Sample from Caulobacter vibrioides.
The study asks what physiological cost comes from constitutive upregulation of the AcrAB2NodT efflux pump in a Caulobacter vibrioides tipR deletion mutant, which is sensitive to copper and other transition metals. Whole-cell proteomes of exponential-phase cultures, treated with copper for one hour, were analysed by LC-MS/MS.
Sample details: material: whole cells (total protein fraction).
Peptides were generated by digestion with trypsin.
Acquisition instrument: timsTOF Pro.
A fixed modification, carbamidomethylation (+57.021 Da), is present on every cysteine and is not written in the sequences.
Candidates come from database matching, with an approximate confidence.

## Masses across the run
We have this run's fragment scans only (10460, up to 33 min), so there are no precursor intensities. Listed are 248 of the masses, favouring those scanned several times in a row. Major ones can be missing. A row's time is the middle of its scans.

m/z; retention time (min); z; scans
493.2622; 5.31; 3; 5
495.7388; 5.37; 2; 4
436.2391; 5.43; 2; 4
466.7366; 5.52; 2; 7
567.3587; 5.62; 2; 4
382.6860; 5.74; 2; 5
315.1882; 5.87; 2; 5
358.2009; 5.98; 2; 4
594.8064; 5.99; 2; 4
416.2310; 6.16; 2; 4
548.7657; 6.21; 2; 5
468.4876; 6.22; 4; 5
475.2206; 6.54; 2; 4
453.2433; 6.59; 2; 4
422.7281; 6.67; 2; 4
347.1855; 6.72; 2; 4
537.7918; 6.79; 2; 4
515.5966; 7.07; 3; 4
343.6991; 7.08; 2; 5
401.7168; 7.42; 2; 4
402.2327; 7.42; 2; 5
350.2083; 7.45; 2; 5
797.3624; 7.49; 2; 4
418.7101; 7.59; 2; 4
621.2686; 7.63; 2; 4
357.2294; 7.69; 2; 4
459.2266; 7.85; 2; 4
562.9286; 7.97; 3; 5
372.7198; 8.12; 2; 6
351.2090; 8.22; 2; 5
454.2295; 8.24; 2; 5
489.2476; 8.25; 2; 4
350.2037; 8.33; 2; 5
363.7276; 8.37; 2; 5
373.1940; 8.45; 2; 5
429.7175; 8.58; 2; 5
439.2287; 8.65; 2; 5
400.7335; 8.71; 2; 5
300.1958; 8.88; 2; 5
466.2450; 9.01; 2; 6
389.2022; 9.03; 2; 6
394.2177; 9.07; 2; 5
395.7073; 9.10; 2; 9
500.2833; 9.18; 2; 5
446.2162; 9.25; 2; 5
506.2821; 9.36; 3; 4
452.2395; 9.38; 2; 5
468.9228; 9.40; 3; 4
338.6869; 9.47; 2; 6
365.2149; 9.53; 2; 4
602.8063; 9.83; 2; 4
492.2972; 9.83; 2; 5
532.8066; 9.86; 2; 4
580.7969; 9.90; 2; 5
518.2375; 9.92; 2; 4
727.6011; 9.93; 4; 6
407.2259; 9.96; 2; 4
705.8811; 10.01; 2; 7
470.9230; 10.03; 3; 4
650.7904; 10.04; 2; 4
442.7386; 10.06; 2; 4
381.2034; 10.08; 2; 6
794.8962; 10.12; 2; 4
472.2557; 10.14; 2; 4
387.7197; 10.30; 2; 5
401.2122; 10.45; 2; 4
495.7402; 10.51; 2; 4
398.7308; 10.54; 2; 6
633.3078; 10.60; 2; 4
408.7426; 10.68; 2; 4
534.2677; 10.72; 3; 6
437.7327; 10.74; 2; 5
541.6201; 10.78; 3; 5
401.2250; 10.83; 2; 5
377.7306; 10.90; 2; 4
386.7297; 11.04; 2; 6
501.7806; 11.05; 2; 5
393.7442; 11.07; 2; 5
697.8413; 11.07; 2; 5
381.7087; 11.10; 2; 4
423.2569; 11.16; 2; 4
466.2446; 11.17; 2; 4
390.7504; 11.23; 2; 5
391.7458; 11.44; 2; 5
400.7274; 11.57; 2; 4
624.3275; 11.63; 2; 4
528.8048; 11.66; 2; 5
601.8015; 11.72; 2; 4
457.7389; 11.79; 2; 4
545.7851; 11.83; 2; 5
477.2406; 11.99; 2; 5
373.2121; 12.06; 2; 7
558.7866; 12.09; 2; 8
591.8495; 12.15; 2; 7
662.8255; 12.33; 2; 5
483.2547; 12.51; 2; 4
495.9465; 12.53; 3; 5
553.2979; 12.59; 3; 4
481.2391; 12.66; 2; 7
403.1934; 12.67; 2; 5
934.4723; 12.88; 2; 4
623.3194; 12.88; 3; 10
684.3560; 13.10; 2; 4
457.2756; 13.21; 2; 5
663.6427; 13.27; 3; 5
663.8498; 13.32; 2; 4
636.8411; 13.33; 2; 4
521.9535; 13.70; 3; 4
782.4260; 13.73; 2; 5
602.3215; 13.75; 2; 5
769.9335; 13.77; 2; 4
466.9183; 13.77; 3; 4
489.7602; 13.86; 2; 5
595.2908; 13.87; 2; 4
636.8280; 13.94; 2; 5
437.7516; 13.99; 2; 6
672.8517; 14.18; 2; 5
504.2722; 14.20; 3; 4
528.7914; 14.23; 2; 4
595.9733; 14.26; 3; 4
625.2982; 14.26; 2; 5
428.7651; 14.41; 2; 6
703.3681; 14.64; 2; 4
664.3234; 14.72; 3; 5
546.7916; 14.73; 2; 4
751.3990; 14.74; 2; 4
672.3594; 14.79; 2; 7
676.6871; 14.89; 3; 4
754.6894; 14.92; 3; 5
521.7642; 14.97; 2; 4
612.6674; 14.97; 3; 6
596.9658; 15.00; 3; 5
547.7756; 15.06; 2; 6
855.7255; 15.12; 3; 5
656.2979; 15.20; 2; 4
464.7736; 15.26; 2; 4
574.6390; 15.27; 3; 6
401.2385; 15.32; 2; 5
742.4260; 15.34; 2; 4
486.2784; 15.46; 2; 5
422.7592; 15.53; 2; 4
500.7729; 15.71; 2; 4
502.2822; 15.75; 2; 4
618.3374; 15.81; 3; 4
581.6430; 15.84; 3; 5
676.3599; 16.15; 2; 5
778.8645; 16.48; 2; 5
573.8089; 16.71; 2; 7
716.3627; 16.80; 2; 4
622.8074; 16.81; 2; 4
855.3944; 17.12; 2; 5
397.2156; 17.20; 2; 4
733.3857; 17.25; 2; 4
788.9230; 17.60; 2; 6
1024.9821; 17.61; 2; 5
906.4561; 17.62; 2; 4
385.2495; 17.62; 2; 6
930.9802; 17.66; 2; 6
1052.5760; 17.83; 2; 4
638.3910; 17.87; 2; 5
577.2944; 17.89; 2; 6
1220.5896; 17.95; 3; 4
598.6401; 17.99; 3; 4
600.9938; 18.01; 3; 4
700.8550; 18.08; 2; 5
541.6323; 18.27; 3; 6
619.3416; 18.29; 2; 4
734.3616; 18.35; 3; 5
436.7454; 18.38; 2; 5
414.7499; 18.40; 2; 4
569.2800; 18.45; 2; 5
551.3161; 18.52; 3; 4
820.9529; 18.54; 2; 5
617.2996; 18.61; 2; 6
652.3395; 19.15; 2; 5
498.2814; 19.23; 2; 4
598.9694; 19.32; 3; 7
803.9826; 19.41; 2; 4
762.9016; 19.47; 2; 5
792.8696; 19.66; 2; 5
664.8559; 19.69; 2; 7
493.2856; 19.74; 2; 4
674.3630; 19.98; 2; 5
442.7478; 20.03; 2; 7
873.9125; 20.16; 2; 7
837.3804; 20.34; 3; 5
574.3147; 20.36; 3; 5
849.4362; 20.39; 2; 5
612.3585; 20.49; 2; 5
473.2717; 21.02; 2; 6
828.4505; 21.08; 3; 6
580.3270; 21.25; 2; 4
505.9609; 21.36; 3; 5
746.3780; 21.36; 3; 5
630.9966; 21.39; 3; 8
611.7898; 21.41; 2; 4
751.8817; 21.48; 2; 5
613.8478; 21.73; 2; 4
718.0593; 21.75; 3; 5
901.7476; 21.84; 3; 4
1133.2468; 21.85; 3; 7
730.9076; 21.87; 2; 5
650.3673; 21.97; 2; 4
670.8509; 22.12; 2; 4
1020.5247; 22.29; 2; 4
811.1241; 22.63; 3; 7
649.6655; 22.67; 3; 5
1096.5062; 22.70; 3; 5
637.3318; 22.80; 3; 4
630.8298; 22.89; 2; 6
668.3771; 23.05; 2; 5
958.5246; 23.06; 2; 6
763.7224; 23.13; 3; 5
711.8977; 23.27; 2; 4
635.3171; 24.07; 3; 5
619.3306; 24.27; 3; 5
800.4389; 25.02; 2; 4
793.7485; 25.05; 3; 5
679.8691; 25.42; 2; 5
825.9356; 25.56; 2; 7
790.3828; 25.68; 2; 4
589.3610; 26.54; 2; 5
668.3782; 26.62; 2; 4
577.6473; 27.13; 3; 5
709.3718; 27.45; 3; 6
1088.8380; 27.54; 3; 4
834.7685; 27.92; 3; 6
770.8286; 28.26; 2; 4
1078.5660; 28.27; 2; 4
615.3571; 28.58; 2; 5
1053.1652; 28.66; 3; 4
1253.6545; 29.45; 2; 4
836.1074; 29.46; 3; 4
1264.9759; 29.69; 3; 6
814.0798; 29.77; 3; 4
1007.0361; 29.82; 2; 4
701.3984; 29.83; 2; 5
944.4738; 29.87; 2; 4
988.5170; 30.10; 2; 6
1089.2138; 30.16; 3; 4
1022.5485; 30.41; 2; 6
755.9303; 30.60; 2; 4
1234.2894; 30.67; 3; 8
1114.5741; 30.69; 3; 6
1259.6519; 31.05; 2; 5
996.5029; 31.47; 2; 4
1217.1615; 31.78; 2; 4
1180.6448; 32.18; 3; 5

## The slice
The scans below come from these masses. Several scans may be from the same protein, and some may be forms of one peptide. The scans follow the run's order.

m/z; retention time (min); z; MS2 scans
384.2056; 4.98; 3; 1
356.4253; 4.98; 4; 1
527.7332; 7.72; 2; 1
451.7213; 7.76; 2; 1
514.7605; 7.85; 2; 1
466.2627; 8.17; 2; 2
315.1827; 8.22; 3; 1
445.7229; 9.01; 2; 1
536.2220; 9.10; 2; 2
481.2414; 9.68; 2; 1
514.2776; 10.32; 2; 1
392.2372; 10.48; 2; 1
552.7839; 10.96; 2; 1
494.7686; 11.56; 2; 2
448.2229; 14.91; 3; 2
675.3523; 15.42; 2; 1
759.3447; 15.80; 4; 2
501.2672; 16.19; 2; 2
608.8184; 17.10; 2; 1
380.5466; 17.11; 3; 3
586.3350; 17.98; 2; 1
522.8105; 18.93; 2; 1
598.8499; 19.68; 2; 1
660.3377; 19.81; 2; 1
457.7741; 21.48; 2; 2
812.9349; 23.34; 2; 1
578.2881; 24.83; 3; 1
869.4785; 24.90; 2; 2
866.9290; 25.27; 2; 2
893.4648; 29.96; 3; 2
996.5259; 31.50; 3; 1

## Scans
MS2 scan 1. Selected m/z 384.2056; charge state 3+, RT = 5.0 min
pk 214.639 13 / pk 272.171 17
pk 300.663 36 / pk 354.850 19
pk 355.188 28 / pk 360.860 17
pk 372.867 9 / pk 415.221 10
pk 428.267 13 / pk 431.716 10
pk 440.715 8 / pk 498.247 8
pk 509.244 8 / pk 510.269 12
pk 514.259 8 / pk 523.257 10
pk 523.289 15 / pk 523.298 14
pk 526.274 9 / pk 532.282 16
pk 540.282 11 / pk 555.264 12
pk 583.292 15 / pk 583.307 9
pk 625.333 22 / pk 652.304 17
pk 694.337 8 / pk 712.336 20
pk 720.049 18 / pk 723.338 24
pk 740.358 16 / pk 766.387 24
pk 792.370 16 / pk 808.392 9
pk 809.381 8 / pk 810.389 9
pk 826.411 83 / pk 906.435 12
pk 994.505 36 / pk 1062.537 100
Marked peaks: 214.639 -> y3++; 272.171 -> y2; 300.663 -> y5++; 428.267 -> y3; 526.274 -> y4-NH3; 540.282 -> y9++; 583.292 -> y5-NH3; 652.304 -> internal PRPEGD; 712.336 -> y6-NH3; 723.338 -> b7; 809.381 -> y7-NH3; 826.411 -> y7; 1062.537 -> y9-NH3
Possible peptides: {"APRPEGDRPR": "confident"}
Source protein: Translation initiation factor IF-2 (infB, Q9AC25)

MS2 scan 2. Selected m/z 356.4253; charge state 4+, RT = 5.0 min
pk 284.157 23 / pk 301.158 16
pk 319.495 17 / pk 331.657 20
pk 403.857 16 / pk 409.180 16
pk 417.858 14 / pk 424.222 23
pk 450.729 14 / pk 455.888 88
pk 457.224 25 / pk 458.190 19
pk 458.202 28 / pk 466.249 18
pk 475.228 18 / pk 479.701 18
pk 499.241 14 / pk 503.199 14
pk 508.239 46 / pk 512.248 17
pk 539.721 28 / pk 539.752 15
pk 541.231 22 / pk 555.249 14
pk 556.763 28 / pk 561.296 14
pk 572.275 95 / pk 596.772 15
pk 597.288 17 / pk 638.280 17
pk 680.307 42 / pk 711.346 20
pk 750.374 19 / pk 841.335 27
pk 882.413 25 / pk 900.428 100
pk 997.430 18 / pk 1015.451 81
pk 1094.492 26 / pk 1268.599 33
Marked peaks: 455.888 -> y12+++; 457.224 -> y4-H2O; 458.202 -> y4-NH3; 475.228 -> y4; 508.239 -> y9++; 555.249 -> y5-NH3; 556.763 -> y10++; 572.275 -> y5; 711.346 -> y6-NH3; 882.413 -> y8-H2O; 900.428 -> y8; 997.430 -> y9-H2O; 1015.451 -> y9; 1094.492 -> y10-H2O; 1268.599 -> y11
Possible peptides: {"GPRPDGDRPQGDR": "confident"}
Source protein: Translation initiation factor IF-2 (infB, Q9AC25)

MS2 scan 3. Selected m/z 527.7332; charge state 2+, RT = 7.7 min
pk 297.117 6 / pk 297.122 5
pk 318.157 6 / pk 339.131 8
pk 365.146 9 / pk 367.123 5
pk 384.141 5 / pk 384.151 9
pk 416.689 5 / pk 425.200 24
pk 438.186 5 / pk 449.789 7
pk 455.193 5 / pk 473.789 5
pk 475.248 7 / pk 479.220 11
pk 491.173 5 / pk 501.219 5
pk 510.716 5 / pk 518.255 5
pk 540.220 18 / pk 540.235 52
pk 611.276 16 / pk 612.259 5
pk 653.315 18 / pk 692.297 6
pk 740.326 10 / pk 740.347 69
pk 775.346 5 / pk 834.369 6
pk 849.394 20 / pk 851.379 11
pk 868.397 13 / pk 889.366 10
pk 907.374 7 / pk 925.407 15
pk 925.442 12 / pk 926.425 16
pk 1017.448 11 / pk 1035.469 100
Marked peaks: none
Possible peptides: none found

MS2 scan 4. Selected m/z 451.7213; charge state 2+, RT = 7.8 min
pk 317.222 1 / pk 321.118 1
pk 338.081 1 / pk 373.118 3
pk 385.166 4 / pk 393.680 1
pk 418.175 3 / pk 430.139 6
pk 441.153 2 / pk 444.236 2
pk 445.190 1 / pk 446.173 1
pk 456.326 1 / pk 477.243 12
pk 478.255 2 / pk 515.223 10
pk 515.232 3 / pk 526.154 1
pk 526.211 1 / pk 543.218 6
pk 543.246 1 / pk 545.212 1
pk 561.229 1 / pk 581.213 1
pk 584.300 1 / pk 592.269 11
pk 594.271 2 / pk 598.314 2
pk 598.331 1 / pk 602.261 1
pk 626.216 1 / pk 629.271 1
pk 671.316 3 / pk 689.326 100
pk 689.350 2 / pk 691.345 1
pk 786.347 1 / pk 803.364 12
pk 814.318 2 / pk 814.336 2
Marked peaks: 317.222 -> y3; 393.680 -> y7-NH3++; 477.243 -> y4; 543.218 -> internal PDCGL; 592.269 -> y5; 626.216 -> b6-NH3; 671.316 -> y6-H2O; 689.326 -> y6; 786.347 -> y7-NH3; 803.364 -> y7
Possible peptides: {"VNPDCGLK": "confident"}
Source protein: 5-methyltetrahydropteroyltriglutamate--homocysteine methyltransferase (metE, Q9AAW1)

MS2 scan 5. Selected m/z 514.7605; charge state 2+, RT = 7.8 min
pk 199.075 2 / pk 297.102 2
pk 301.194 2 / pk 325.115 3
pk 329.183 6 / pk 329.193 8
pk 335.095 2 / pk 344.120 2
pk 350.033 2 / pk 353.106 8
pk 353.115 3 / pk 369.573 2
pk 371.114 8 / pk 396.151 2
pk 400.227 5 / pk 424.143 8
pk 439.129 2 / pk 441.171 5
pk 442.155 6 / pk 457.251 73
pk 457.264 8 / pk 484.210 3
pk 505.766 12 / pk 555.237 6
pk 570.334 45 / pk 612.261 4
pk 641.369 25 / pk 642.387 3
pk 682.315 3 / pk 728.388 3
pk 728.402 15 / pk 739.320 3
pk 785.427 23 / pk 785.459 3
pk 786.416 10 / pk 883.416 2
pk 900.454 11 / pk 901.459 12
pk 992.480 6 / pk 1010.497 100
Marked peaks: 329.183 -> internal GSAL; 329.193 -> y3; 371.114 -> b4-NH3; 400.227 -> y4; 441.171 -> b5-H2O; 442.155 -> b5-NH3; 457.251 -> y5; 555.237 -> b6-NH3; 570.334 -> y6; 612.261 -> b7-NH3; 641.369 -> y7; 682.315 -> b8-H2O; 728.402 -> y8; 785.427 -> y9; 883.416 -> y10-NH3; 900.454 -> y10; 901.459 -> y10 M+1
Possible peptides: {"QDGSALGAGPR": "confident"}
Source protein: NADH-quinone oxidoreductase (CC_1946, Q9A6Y0)

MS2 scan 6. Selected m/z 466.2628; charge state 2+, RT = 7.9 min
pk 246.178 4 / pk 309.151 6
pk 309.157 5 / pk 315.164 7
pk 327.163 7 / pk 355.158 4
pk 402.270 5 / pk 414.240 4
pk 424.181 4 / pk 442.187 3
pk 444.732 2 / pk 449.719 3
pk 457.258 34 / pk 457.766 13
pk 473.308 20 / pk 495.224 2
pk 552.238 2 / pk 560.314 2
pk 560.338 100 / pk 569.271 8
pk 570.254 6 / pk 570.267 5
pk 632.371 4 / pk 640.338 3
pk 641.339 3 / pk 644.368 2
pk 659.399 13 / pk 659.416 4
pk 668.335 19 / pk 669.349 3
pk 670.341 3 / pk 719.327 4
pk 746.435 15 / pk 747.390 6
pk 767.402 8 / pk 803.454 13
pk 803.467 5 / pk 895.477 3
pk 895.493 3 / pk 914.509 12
Marked peaks: 246.178 -> y2; 315.164 -> internal VSAG; 355.158 -> b4-NH3; 402.270 -> y4; 442.187 -> b5-NH3; 457.258 -> precursor-H2O++; 473.308 -> y5; 560.338 -> y6; 569.271 -> b7-H2O; 570.254 -> b7-NH3; 659.416 -> y7; 668.335 -> b8-H2O; 746.435 -> y8; 767.402 -> b9-H2O; 803.467 -> y9
Possible peptides: {"QGSVSAGVVK": "confident"}
Source protein: Translation initiation factor IF-2 (infB, Q9AC25)

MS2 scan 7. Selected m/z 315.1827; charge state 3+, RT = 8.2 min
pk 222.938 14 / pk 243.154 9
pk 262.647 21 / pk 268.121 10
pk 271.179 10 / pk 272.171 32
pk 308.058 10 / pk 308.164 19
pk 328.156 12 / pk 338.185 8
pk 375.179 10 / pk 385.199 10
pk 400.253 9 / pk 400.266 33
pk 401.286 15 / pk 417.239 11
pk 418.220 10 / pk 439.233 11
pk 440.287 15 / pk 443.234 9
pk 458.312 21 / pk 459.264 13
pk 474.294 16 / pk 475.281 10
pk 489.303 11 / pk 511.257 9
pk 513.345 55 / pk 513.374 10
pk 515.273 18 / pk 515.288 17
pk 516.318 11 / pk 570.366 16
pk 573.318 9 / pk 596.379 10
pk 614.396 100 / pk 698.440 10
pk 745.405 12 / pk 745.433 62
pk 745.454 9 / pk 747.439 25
Marked peaks: 272.171 -> y2; 400.266 -> y3; 440.287 -> internal TLKP; 443.234 -> internal PMTL; 513.345 -> y4; 614.396 -> y5; 745.433 -> y6
Possible peptides: {"TPMTLKPR": "confident"}
Source protein: Translation initiation factor IF-2 (infB, Q9AC25)

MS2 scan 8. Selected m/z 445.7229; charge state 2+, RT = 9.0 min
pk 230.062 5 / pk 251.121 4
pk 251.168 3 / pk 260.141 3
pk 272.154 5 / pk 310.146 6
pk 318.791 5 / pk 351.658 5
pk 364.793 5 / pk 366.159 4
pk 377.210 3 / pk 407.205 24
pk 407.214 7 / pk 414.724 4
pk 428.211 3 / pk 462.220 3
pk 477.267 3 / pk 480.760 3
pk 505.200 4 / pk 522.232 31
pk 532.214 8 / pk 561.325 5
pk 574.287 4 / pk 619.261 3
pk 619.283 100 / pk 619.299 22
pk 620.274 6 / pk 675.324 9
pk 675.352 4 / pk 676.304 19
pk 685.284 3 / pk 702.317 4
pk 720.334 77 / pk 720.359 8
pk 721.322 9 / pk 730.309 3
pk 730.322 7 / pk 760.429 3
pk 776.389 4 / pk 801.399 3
Marked peaks: 310.146 -> y5++; 407.205 -> y3; 505.200 -> y4-NH3; 522.232 -> y4; 619.283 -> y5; 702.317 -> y6-H2O; 720.334 -> y6
Possible peptides: {"AVTPDMTR": "confident"}
Source protein: 5-methyltetrahydropteroyltriglutamate--homocysteine methyltransferase (metE, Q9AAW1)

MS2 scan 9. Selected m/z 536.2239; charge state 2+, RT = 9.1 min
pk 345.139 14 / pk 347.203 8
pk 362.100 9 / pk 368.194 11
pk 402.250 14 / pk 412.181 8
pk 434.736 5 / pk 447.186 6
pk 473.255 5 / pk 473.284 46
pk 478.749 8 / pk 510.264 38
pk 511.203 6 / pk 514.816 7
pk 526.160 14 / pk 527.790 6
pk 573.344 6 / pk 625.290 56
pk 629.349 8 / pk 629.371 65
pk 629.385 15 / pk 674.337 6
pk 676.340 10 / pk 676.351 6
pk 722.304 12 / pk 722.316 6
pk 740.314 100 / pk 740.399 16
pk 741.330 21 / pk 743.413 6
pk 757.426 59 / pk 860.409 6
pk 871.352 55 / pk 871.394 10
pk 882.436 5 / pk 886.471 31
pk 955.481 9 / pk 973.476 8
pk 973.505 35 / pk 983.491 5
Marked peaks: 347.203 -> y3; 362.100 -> internal MDD; 510.264 -> y4; 625.290 -> y5; 722.316 -> y6-H2O; 740.314 -> y6; 871.352 -> y7
Possible peptides: {"EAMDDYATR": "confident"}
Source protein: Acetyl-CoA acetyltransferase (CC_0894, Q9A9R8)

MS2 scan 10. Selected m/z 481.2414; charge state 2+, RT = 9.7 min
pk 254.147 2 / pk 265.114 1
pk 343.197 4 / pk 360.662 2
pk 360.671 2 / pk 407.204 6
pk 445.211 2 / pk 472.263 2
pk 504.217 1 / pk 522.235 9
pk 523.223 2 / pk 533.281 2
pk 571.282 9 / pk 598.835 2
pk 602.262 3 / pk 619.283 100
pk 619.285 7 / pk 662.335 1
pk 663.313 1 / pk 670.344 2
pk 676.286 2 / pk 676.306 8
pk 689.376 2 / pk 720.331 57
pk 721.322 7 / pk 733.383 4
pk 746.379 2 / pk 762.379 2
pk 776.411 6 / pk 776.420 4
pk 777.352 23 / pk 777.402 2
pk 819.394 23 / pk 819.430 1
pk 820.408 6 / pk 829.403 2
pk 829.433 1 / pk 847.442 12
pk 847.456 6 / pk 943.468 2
Against scan 8, the neutral mass is about 71.04 Da heavier. Shared peaks include that scan's y3, y4, y5 and y6.
Marked peaks: 343.197 -> b4; 360.671 -> y6++; 407.204 -> y3; 504.217 -> y4-H2O; 522.235 -> y4; 602.262 -> y5-NH3; 619.285 -> y5; 720.331 -> y6; 819.394 -> y7
Possible peptides: {"AAVTPDMTR": "confident"}
Source protein: 5-methyltetrahydropteroyltriglutamate--homocysteine methyltransferase (metE, Q9AAW1)

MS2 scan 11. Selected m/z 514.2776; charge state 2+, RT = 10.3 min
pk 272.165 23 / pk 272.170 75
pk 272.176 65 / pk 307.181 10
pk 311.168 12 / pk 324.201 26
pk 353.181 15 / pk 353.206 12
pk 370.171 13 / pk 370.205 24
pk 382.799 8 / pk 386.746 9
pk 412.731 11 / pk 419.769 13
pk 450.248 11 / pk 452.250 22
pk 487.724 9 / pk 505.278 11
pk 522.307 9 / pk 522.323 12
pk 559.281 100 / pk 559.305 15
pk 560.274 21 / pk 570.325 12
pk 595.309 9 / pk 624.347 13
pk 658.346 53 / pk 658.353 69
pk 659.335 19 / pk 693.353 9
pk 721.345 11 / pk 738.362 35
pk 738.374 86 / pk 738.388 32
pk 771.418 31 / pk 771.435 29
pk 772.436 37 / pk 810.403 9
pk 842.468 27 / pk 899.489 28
Marked peaks: 272.170 -> y2; 353.181 -> b4-NH3; 370.171 -> y3-NH3; 370.205 -> b4; 412.731 -> y8-H2O++; 450.248 -> y9++; 452.250 -> b5-NH3; 559.281 -> y5; 658.353 -> y6; 738.374 -> b8-H2O; 771.435 -> y7; 842.468 -> y8; 899.489 -> y9
Possible peptides: {"QGALVATDPR": "confident"}
Source protein: S1/P1 Nuclease (CC_1125, Q9A969)

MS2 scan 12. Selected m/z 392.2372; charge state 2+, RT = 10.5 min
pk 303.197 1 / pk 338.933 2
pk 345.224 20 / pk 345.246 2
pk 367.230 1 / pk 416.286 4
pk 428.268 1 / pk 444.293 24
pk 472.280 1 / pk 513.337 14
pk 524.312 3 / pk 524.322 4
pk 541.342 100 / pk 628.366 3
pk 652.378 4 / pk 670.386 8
Marked peaks: 345.224 -> y3; 444.293 -> y4; 524.322 -> y5-NH3; 541.342 -> y5; 652.378 -> y6-H2O; 670.386 -> y6
Possible peptides: {"LEPVVAR": "confident"}
Source protein: 5-methyltetrahydropteroyltriglutamate--homocysteine methyltransferase (metE, Q9AAW1)

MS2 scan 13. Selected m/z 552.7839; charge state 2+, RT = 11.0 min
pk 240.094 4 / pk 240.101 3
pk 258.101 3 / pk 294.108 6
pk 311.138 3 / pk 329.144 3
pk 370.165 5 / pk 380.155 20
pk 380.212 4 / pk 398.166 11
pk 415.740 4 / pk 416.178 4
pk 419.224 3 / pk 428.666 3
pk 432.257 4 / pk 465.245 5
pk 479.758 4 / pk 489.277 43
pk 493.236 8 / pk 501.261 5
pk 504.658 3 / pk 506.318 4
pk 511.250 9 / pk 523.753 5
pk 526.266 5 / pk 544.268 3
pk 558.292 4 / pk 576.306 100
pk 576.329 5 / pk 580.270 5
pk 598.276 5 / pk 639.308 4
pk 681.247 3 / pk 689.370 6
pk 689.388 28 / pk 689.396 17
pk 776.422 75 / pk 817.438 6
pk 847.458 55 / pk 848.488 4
Marked peaks: 240.101 -> b2-H2O; 311.138 -> b3-H2O; 329.144 -> b3; 398.166 -> b4-H2O; 416.178 -> b4; 432.257 -> y4; 479.758 -> y10-NH3++; 489.277 -> y5; 511.250 -> b5-H2O; 544.268 -> precursor-NH3++; 558.292 -> y6-H2O; 576.306 -> y6; 598.276 -> b6-H2O; 689.396 -> y7; 776.422 -> y8; 847.458 -> y9
Possible peptides: {"EQASLSGSIGR": "confident"}
Source protein: Membrane fusion protein (MFP) family protein (rsaE, O85351)

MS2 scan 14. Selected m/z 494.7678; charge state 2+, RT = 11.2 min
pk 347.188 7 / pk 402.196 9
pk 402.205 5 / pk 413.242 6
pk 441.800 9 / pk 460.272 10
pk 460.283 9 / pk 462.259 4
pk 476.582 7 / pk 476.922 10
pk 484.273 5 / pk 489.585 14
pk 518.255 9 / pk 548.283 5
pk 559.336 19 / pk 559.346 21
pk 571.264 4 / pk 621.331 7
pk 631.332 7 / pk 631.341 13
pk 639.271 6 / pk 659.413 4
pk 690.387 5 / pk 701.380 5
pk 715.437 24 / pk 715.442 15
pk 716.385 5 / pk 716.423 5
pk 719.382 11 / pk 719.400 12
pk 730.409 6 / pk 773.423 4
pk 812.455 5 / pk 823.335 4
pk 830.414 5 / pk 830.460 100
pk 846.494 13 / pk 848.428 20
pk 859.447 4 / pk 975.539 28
Marked peaks: 347.188 -> y3; 460.272 -> y4; 559.346 -> y5; 715.437 -> y7; 812.455 -> y8-H2O; 830.460 -> y8
Possible peptides: {"SADGVVIEAK": "confident"}
Source protein: Translation initiation factor IF-2 (infB, Q9AC25)

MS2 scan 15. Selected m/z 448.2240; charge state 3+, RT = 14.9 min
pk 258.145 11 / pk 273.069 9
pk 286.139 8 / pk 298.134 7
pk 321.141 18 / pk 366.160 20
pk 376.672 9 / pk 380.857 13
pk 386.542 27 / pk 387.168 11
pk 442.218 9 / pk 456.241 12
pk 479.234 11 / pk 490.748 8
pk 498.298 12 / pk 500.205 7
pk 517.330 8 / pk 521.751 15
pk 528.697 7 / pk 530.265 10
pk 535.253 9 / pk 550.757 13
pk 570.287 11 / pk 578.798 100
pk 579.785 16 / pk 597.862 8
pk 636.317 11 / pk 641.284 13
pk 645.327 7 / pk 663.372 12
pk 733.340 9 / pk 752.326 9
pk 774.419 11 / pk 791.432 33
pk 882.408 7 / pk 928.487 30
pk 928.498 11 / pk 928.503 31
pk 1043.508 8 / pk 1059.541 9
Marked peaks: 258.145 -> y2-NH3; 366.160 -> internal PMH; 442.218 -> precursor-H2O+++; 456.241 -> y7-NH3++; 498.298 -> y4-H2O; 521.751 -> y8-NH3++; 530.265 -> y8++; 570.287 -> y9-NH3++; 578.798 -> y9++; 636.317 -> y10++; 641.284 -> internal PMHQF; 663.372 -> y5; 774.419 -> y6-NH3; 791.432 -> y6; 928.498 -> y7; 1059.541 -> y8
Possible peptides: {"ADPMHQFQIQK": "confident"}
Source protein: ATP synthase subunit a (atpB, A0A290N137)

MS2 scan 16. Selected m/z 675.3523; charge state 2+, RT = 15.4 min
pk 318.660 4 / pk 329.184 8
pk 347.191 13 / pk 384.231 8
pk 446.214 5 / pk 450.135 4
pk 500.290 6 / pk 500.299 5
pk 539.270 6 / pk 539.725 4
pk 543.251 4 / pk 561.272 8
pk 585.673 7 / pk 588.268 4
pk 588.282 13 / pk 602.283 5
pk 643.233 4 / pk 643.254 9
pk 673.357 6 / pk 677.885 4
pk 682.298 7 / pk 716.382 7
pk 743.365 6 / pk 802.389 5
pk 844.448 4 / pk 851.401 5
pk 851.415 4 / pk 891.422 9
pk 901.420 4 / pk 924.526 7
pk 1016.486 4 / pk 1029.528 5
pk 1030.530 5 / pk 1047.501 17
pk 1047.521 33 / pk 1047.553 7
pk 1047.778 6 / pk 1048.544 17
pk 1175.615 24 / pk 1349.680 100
Marked peaks: 329.184 -> y3-H2O; 347.191 -> y3; 588.268 -> internal PVDEF; 743.365 -> b7; 851.415 -> y7; 1029.528 -> y9-H2O; 1030.530 -> y9-H2O M+1; 1047.521 -> y9; 1175.615 -> y10
Possible peptides: {"SSKPVDEFLEAK": "likely"}
Source protein: 5-methyltetrahydropteroyltriglutamate--homocysteine methyltransferase (metE, Q9AAW1), if the peptide is right

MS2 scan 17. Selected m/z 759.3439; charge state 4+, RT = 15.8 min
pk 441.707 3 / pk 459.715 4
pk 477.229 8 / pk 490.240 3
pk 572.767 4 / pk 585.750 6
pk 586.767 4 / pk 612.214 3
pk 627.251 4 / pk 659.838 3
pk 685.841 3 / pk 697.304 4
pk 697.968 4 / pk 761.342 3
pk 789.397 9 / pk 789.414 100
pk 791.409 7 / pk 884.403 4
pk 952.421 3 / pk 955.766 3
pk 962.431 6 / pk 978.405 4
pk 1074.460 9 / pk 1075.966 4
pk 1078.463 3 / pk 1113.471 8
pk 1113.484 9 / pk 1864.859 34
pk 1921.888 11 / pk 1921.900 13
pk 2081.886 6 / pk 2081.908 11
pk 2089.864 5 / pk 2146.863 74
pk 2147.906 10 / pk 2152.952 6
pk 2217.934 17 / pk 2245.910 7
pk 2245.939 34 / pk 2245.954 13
Marked peaks: 441.707 -> b9++; 477.229 -> b10++; 490.240 -> y4-H2O; 585.750 -> b12++; 761.342 -> y23+++; 789.414 -> y7; 884.403 -> y18++; 1113.471 -> b11; 1864.859 -> y19; 1921.888 -> y20; 2081.908 -> y21; 2089.864 -> b22; 2146.863 -> b23; 2152.952 -> y22; 2217.934 -> a24; 2245.939 -> b24
Possible peptides: {"GDQGRPAAEACGPGCGHAPGADGVPALEMTK": "probable"}
Source protein: 5-methyltetrahydropteroyltriglutamate--homocysteine methyltransferase (metE, Q9AAW1)

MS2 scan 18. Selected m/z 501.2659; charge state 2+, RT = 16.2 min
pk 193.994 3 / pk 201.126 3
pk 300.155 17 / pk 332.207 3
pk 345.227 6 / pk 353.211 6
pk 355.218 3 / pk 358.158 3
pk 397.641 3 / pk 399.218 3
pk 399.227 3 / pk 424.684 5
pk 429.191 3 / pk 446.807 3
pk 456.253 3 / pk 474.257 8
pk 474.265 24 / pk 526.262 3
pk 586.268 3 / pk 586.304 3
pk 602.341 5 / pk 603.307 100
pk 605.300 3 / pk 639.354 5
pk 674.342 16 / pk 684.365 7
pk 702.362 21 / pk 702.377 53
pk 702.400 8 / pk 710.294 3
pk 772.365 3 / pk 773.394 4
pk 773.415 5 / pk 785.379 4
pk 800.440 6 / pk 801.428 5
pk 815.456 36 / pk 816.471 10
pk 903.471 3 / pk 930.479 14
Marked peaks: 300.155 -> b3; 345.227 -> y3; 358.158 -> internal VEE; 399.227 -> b4; 456.253 -> y4-H2O; 474.265 -> y4; 603.307 -> y5; 684.365 -> y6-H2O; 702.377 -> y6; 815.456 -> y7; 930.479 -> y8
Possible peptides: {"ADLVEEVAR": "confident"}
Source protein: Phenylalanine--tRNA ligase beta subunit (pheT, Q9A9E5)

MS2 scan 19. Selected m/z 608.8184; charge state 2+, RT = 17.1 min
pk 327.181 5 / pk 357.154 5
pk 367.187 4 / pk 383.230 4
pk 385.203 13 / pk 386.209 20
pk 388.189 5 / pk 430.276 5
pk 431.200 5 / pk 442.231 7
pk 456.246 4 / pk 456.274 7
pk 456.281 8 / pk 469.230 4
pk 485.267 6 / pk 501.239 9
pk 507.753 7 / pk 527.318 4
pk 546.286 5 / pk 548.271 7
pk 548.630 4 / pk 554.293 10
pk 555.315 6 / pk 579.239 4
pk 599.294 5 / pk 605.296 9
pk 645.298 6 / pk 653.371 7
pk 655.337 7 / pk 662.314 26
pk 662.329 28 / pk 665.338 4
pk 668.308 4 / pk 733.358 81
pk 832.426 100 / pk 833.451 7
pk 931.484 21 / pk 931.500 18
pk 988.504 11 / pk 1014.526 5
Marked peaks: 367.187 -> y7++; 385.203 -> b4; 501.239 -> y4-NH3; 527.318 -> a6; 555.315 -> b6; 605.296 -> y5; 645.298 -> y6-NH3; 662.329 -> y6; 733.358 -> y7; 832.426 -> y8; 931.500 -> y9
Possible peptides: {"GDIVVAGSQWGK": "probable"}
Source protein: Translation initiation factor IF-2 (infB, Q9AC25)

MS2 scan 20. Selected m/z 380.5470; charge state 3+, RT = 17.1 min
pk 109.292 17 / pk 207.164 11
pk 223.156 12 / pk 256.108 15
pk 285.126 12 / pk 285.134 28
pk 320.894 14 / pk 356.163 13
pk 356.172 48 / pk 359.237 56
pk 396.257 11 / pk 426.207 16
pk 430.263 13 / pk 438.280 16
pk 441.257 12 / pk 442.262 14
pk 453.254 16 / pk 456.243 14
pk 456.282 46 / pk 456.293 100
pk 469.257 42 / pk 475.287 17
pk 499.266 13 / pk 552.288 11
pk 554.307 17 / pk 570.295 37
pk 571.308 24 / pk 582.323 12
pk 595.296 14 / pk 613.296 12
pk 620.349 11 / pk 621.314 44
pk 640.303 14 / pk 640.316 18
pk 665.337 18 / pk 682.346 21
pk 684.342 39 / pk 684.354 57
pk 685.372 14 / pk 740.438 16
Marked peaks: 356.172 -> b3; 359.237 -> y3; 438.280 -> y4-H2O; 441.257 -> a4; 456.293 -> y4; 469.257 -> b4; 499.266 -> internal FHLT; 552.288 -> b5-H2O; 570.295 -> b5; 684.342 -> b6
Possible peptides: {"AFHLTNPIAR": "confident"}
Source protein: NADH-quinone oxidoreductase (CC_1946, Q9A6Y0)

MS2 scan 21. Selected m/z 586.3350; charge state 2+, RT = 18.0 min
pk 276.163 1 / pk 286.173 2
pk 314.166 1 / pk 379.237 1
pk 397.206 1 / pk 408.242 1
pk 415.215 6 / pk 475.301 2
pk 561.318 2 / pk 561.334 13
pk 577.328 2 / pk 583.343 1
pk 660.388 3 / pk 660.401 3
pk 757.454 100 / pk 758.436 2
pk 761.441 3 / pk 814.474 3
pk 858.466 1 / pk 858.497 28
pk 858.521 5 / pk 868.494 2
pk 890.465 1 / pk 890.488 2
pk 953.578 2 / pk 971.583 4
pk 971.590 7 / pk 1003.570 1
Marked peaks: 276.163 -> y2; 286.173 -> a3; 314.166 -> b3; 379.237 -> y7++; 397.206 -> b4-H2O; 415.215 -> b4; 561.334 -> y5; 577.328 -> precursor-H2O++; 583.343 -> internal PVSVVT; 660.401 -> y6; 757.454 -> y7; 858.497 -> y8; 953.578 -> y9-H2O; 971.590 -> y9
Possible peptides: {"AEITPVSVVTR": "confident"}
Source protein: Acetyl-CoA acetyltransferase (CC_0894, Q9A9R8)

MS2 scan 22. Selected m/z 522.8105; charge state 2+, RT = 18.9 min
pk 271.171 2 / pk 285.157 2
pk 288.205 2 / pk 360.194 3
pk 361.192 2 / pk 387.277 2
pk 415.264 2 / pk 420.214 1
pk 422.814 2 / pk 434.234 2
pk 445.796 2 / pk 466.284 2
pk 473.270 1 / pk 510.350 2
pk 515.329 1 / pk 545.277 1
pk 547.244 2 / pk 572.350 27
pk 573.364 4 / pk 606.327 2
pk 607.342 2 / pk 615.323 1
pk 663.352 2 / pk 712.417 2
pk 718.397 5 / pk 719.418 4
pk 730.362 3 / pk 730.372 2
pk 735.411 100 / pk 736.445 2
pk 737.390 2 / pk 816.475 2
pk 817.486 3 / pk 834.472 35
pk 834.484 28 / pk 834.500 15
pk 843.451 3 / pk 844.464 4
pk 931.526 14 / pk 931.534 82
Marked peaks: 285.157 -> internal GQV; 288.205 -> y2; 387.277 -> y3; 473.270 -> b4; 515.329 -> y4; 572.350 -> y5; 718.397 -> y6-NH3; 735.411 -> y6; 834.484 -> y7; 931.534 -> y8
Possible peptides: {"LPVYGQVLR": "confident"}
Source protein: 5-methyltetrahydropteroyltriglutamate--homocysteine methyltransferase (metE, Q9AAW1)

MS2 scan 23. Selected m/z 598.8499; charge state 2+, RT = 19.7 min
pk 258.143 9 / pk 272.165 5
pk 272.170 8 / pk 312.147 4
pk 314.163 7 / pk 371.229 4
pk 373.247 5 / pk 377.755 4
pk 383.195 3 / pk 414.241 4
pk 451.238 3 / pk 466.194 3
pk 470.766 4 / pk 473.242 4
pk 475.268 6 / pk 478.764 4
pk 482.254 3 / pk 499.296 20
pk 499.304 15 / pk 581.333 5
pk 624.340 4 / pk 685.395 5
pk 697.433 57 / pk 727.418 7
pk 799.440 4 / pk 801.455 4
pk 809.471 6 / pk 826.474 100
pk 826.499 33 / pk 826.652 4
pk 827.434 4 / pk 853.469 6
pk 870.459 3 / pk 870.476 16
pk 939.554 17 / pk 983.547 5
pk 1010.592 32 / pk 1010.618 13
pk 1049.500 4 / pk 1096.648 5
Marked peaks: 258.143 -> b3; 272.170 -> y2; 371.229 -> b4; 482.254 -> b5-H2O; 499.296 -> y4; 697.433 -> y6; 826.474 -> y7; 939.554 -> y8; 1010.592 -> y9
Possible peptides: {"SVAIEVVVQPR": "confident"}
Source protein: Phenylalanine--tRNA ligase beta subunit (pheT, Q9A9E5)
Further peaks fit a co-eluting peptide: VLIANSNLVPR (2+, m/z 598.36): 685.395 -> y6; 799.440 -> y7; 870.476 -> y8; 1096.648 -> y10

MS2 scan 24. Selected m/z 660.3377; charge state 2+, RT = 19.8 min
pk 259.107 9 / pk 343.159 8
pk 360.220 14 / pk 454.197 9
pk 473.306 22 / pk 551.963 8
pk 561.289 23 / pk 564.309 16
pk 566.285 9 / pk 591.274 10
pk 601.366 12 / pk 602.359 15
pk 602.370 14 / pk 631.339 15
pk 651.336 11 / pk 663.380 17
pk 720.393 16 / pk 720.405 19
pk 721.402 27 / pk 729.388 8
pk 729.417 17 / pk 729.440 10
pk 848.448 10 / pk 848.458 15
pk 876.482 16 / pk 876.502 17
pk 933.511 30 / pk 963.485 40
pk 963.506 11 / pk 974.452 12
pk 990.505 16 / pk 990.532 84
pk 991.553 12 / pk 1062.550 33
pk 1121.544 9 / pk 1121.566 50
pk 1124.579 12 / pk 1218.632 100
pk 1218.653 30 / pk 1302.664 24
Marked peaks: 360.220 -> y4; 473.306 -> y5; 561.289 -> y12++; 601.366 -> y7; 651.336 -> precursor-H2O++; 729.417 -> y8; 876.502 -> y9; 933.511 -> y10; 990.532 -> y11; 1121.566 -> y12; 1218.632 -> y13
Possible peptides: {"TPMGGFQGALGGVK": "confident"}
Source protein: Acetyl-CoA acetyltransferase (CC_0894, Q9A9R8)

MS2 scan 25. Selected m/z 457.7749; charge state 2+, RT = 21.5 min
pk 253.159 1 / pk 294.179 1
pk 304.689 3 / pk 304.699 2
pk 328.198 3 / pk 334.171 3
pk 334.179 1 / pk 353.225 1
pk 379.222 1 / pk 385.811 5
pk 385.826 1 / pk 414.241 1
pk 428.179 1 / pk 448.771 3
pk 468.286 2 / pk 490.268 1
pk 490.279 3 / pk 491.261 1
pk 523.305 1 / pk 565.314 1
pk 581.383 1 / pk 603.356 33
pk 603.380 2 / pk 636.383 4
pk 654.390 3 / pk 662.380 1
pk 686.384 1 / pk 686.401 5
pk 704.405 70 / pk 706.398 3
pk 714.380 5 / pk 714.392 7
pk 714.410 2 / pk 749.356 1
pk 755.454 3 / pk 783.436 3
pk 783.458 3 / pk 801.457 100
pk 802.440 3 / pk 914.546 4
Marked peaks: 294.179 -> b3-H2O; 334.179 -> y3; 448.771 -> precursor-H2O++; 490.279 -> y4; 581.383 -> b5; 603.356 -> y5; 636.383 -> internal PTLRPA; 686.401 -> y6-H2O; 704.405 -> y6; 783.458 -> y7-H2O; 801.457 -> y7; 914.546 -> precursor
Possible peptides: {"IPTLRPAF": "confident"}
Source protein: Acetyl-CoA acetyltransferase (CC_0894, Q9A9R8)

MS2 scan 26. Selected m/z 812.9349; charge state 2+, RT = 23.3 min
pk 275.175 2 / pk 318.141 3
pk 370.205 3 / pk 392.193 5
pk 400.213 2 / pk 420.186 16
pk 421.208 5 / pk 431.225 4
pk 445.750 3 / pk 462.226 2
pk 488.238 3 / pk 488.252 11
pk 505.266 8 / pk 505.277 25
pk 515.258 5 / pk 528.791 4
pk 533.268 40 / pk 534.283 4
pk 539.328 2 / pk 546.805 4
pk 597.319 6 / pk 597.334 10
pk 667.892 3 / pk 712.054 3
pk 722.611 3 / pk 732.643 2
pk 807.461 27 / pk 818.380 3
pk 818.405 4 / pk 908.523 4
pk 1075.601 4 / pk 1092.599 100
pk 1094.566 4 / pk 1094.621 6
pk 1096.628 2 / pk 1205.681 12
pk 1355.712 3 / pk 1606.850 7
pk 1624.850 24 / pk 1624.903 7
Marked peaks: 392.193 -> a5; 420.186 -> b5; 445.750 -> y8-H2O++; 505.277 -> a6; 515.258 -> b6-H2O; 533.268 -> b6; 546.805 -> y10++; 597.334 -> y5; 807.461 -> y7; 818.405 -> b9; 908.523 -> y8; 1092.599 -> y10; 1205.681 -> y11
Possible peptides: {"AGYGALPSTPLPEVPR": "probable"}
Source protein: Phenylalanine--tRNA ligase beta subunit (pheT, Q9A9E5)

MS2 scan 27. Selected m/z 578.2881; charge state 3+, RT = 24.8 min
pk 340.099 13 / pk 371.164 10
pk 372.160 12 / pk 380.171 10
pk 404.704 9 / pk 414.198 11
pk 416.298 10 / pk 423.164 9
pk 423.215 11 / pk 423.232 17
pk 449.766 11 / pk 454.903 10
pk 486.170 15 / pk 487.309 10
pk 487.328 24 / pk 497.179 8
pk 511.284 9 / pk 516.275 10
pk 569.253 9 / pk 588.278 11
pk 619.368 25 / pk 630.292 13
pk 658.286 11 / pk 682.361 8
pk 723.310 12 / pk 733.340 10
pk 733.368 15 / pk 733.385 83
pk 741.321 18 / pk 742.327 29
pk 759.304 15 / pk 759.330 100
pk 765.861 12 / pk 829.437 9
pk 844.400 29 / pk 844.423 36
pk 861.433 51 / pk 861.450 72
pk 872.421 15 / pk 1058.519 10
Marked peaks: 371.164 -> b7-H2O++; 380.171 -> b7++; 487.328 -> y5; 630.292 -> a6; 658.286 -> b6; 733.385 -> y7; 741.321 -> b7-H2O; 759.330 -> b7; 844.423 -> y8-NH3; 861.450 -> y8; 872.421 -> b8
Possible peptides: {"DGKPMETIQDMAGLVK": "probable"}
Source protein: NADH-quinone oxidoreductase subunit N (nuoN, A0A290MX23)

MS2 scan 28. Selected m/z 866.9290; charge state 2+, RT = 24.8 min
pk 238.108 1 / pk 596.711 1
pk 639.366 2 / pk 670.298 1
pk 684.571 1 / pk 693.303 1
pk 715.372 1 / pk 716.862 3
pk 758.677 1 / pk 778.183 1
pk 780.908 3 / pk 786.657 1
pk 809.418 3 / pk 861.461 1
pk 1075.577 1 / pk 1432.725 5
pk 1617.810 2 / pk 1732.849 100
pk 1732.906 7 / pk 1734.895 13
Marked peaks: 715.372 -> y7-H2O; 716.862 -> y13++; 780.908 -> y14++; 809.418 -> y15++; 861.461 -> y8; 1075.577 -> y10; 1432.725 -> y13; 1617.810 -> y15; 1732.849 -> precursor
Possible peptides: {"DGKPMETIQDMAGLVK": "probable"}
Source protein: NADH-quinone oxidoreductase subunit N (nuoN, A0A290MX23)

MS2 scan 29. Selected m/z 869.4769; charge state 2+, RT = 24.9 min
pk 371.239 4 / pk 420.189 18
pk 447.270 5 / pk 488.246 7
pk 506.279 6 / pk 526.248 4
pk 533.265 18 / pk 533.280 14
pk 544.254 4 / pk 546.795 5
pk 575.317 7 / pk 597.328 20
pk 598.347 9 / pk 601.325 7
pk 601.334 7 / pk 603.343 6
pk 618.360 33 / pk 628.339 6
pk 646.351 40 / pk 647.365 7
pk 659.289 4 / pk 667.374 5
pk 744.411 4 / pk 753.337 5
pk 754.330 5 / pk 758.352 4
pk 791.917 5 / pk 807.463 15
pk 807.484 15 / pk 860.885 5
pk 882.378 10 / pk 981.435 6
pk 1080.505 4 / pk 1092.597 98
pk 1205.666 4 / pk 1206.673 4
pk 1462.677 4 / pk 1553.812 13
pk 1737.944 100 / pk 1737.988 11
Against scan 26, the neutral mass is about 113.08 Da heavier. The peaks in common include that scan's y5, y7, y10, y10++ and y11. Shifted by that mass: that scan's b5 to 533.265 (b6 here), b6 to 646.351 (b7 here).
Marked peaks: 371.239 -> y3; 533.265 -> b6; 546.795 -> y10++; 597.328 -> y5; 603.343 -> y11++; 628.339 -> b7-H2O; 646.351 -> b7; 667.374 -> y13++; 807.463 -> y7; 1092.597 -> y10; 1205.666 -> y11; 1206.673 -> y11 M+1; 1553.812 -> y15; 1737.944 -> precursor
Possible peptides: {"IAGYGALPSTPLPEVPR": "probable"}
Source protein: Phenylalanine--tRNA ligase beta subunit (pheT, Q9A9E5)

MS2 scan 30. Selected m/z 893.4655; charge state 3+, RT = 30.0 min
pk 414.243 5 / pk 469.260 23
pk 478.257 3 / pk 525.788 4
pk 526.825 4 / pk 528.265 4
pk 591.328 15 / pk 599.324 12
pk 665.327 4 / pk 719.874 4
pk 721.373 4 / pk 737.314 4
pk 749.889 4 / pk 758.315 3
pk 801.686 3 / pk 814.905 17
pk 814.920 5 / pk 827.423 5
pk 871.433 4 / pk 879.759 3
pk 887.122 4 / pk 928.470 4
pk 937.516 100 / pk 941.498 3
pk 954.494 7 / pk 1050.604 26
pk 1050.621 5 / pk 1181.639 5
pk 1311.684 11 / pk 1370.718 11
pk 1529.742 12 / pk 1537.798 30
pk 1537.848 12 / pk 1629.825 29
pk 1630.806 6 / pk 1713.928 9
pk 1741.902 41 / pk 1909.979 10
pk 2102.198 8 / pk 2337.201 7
Marked peaks: 414.243 -> y4; 469.260 -> y10++; 525.788 -> b11-H2O++; 591.328 -> b12++; 814.905 -> b16++; 827.423 -> b9; 937.516 -> y10; 1050.604 -> y11; 1181.639 -> b12; 1529.742 -> b15; 1741.902 -> b17; 1909.979 -> b19
Possible peptides: {"AGVAGDKVEQIIMGCVLPAGLGQAPAR": "probable"}
Source protein: Acetyl-CoA acetyltransferase (CC_0894, Q9A9R8)

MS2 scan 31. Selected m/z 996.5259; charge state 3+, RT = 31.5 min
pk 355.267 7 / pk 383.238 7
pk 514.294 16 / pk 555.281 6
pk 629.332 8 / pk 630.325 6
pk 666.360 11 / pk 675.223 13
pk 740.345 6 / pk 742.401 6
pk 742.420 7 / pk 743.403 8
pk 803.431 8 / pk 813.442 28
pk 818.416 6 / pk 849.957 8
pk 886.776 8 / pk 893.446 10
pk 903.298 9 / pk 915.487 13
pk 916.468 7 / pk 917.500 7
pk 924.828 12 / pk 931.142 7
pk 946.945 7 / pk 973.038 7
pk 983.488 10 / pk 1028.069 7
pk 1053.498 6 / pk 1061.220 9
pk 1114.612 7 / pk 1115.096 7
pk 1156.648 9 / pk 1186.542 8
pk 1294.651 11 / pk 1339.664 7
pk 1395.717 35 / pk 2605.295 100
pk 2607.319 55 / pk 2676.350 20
Marked peaks: 514.294 -> y4; 629.332 -> y5; 742.401 -> y6; 813.442 -> y7; 849.957 -> b16-H2O++; 916.468 -> b17++; 973.038 -> b18++; 1294.651 -> y23-NH3++; 2605.295 -> y23; 2676.350 -> y24
Possible peptides: {"VVLAPSCSLLHTPIDLDLETALDPEIR": "probable"}
Source protein: 5-methyltetrahydropteroyltriglutamate--homocysteine methyltransferase (metE, Q9AAW1)

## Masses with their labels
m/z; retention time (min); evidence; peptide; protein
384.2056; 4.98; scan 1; APRPEGDRPR; infB
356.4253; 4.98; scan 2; GPRPDGDRPQGDR; infB
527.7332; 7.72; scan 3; not assigned; -
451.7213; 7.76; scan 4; VNPDCGLK; metE
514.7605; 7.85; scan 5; QDGSALGAGPR; NADH-quinone oxidoreductase (Q9A6Y0)
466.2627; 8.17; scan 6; QGSVSAGVVK; infB
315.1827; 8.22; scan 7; TPMTLKPR; infB
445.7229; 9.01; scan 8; AVTPDMTR; metE
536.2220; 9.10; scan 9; EAMDDYATR; Acetyl-CoA acetyltransferase (Q9A9R8)
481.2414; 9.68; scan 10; AAVTPDMTR; metE
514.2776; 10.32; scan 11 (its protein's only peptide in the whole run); QGALVATDPR; S1/P1 Nuclease (Q9A969) (rests on one peptide)
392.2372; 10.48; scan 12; LEPVVAR; metE
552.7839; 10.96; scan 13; EQASLSGSIGR; rsaE
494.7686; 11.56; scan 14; SADGVVIEAK; infB
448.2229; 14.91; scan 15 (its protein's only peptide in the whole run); ADPMHQFQIQK; atpB (rests on one peptide)
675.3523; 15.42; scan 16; SSKPVDEFLEAK (uncertain); metE, if the peptide is right
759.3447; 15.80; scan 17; GDQGRPAAEACGPGCGHAPGADGVPALEMTK; metE
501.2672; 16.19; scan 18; ADLVEEVAR; pheT
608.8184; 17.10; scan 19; GDIVVAGSQWGK; infB
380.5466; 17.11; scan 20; AFHLTNPIAR; NADH-quinone oxidoreductase (Q9A6Y0)
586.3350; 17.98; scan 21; AEITPVSVVTR; Acetyl-CoA acetyltransferase (Q9A9R8)
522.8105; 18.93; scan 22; LPVYGQVLR; metE
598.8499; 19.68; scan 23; SVAIEVVVQPR; pheT
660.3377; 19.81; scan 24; TPMGGFQGALGGVK; Acetyl-CoA acetyltransferase (Q9A9R8)
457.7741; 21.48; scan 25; IPTLRPAF; Acetyl-CoA acetyltransferase (Q9A9R8)
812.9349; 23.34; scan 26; AGYGALPSTPLPEVPR; pheT
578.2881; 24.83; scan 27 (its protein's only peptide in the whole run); DGKPMETIQDMAGLVK; nuoN (rests on one peptide)
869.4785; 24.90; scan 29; IAGYGALPSTPLPEVPR; pheT
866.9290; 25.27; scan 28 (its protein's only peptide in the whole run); DGKPMETIQDMAGLVK; nuoN (rests on one peptide)
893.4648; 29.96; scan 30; AGVAGDKVEQIIMGCVLPAGLGQAPAR; Acetyl-CoA acetyltransferase (Q9A9R8)
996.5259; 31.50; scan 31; VVLAPSCSLLHTPIDLDLETALDPEIR; metE

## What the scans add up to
- Scans 1, 2, 6, 7, 14 and 19: 6 peptides of Translation initiation factor IF-2 (infB, Q9AC25). These scans cover residues 14-31, 250-272, 681-690 and 711-722 of its 1009 residues.
- Scans 4, 8, 10, 12, 17, 22 and 31: 7 peptides of 5-methyltetrahydropteroyltriglutamate--homocysteine methyltransferase (metE, Q9AAW1). These scans cover residues 102-132, 203-211, 326-332, 338-364, 421-429 and 746-753 of its 777 residues. Scan 16 may belong here too.
- Scans 5 and 20: 2 peptides of NADH-quinone oxidoreductase (CC_1946, Q9A6Y0). These scans cover residues 340-350 and 656-665 of its 686 residues.
- Scans 9, 21, 24, 25 and 30: 5 peptides of Acetyl-CoA acetyltransferase (CC_0894, Q9A9R8). These scans cover residues 15-28, 44-70, 177-185, 201-211 and 231-238 of its 395 residues.
- Scans 18, 23, 26 and 29: 4 peptides of Phenylalanine--tRNA ligase beta subunit (pheT, Q9A9E5). These scans cover residues 460-485 and 760-770 of its 799 residues.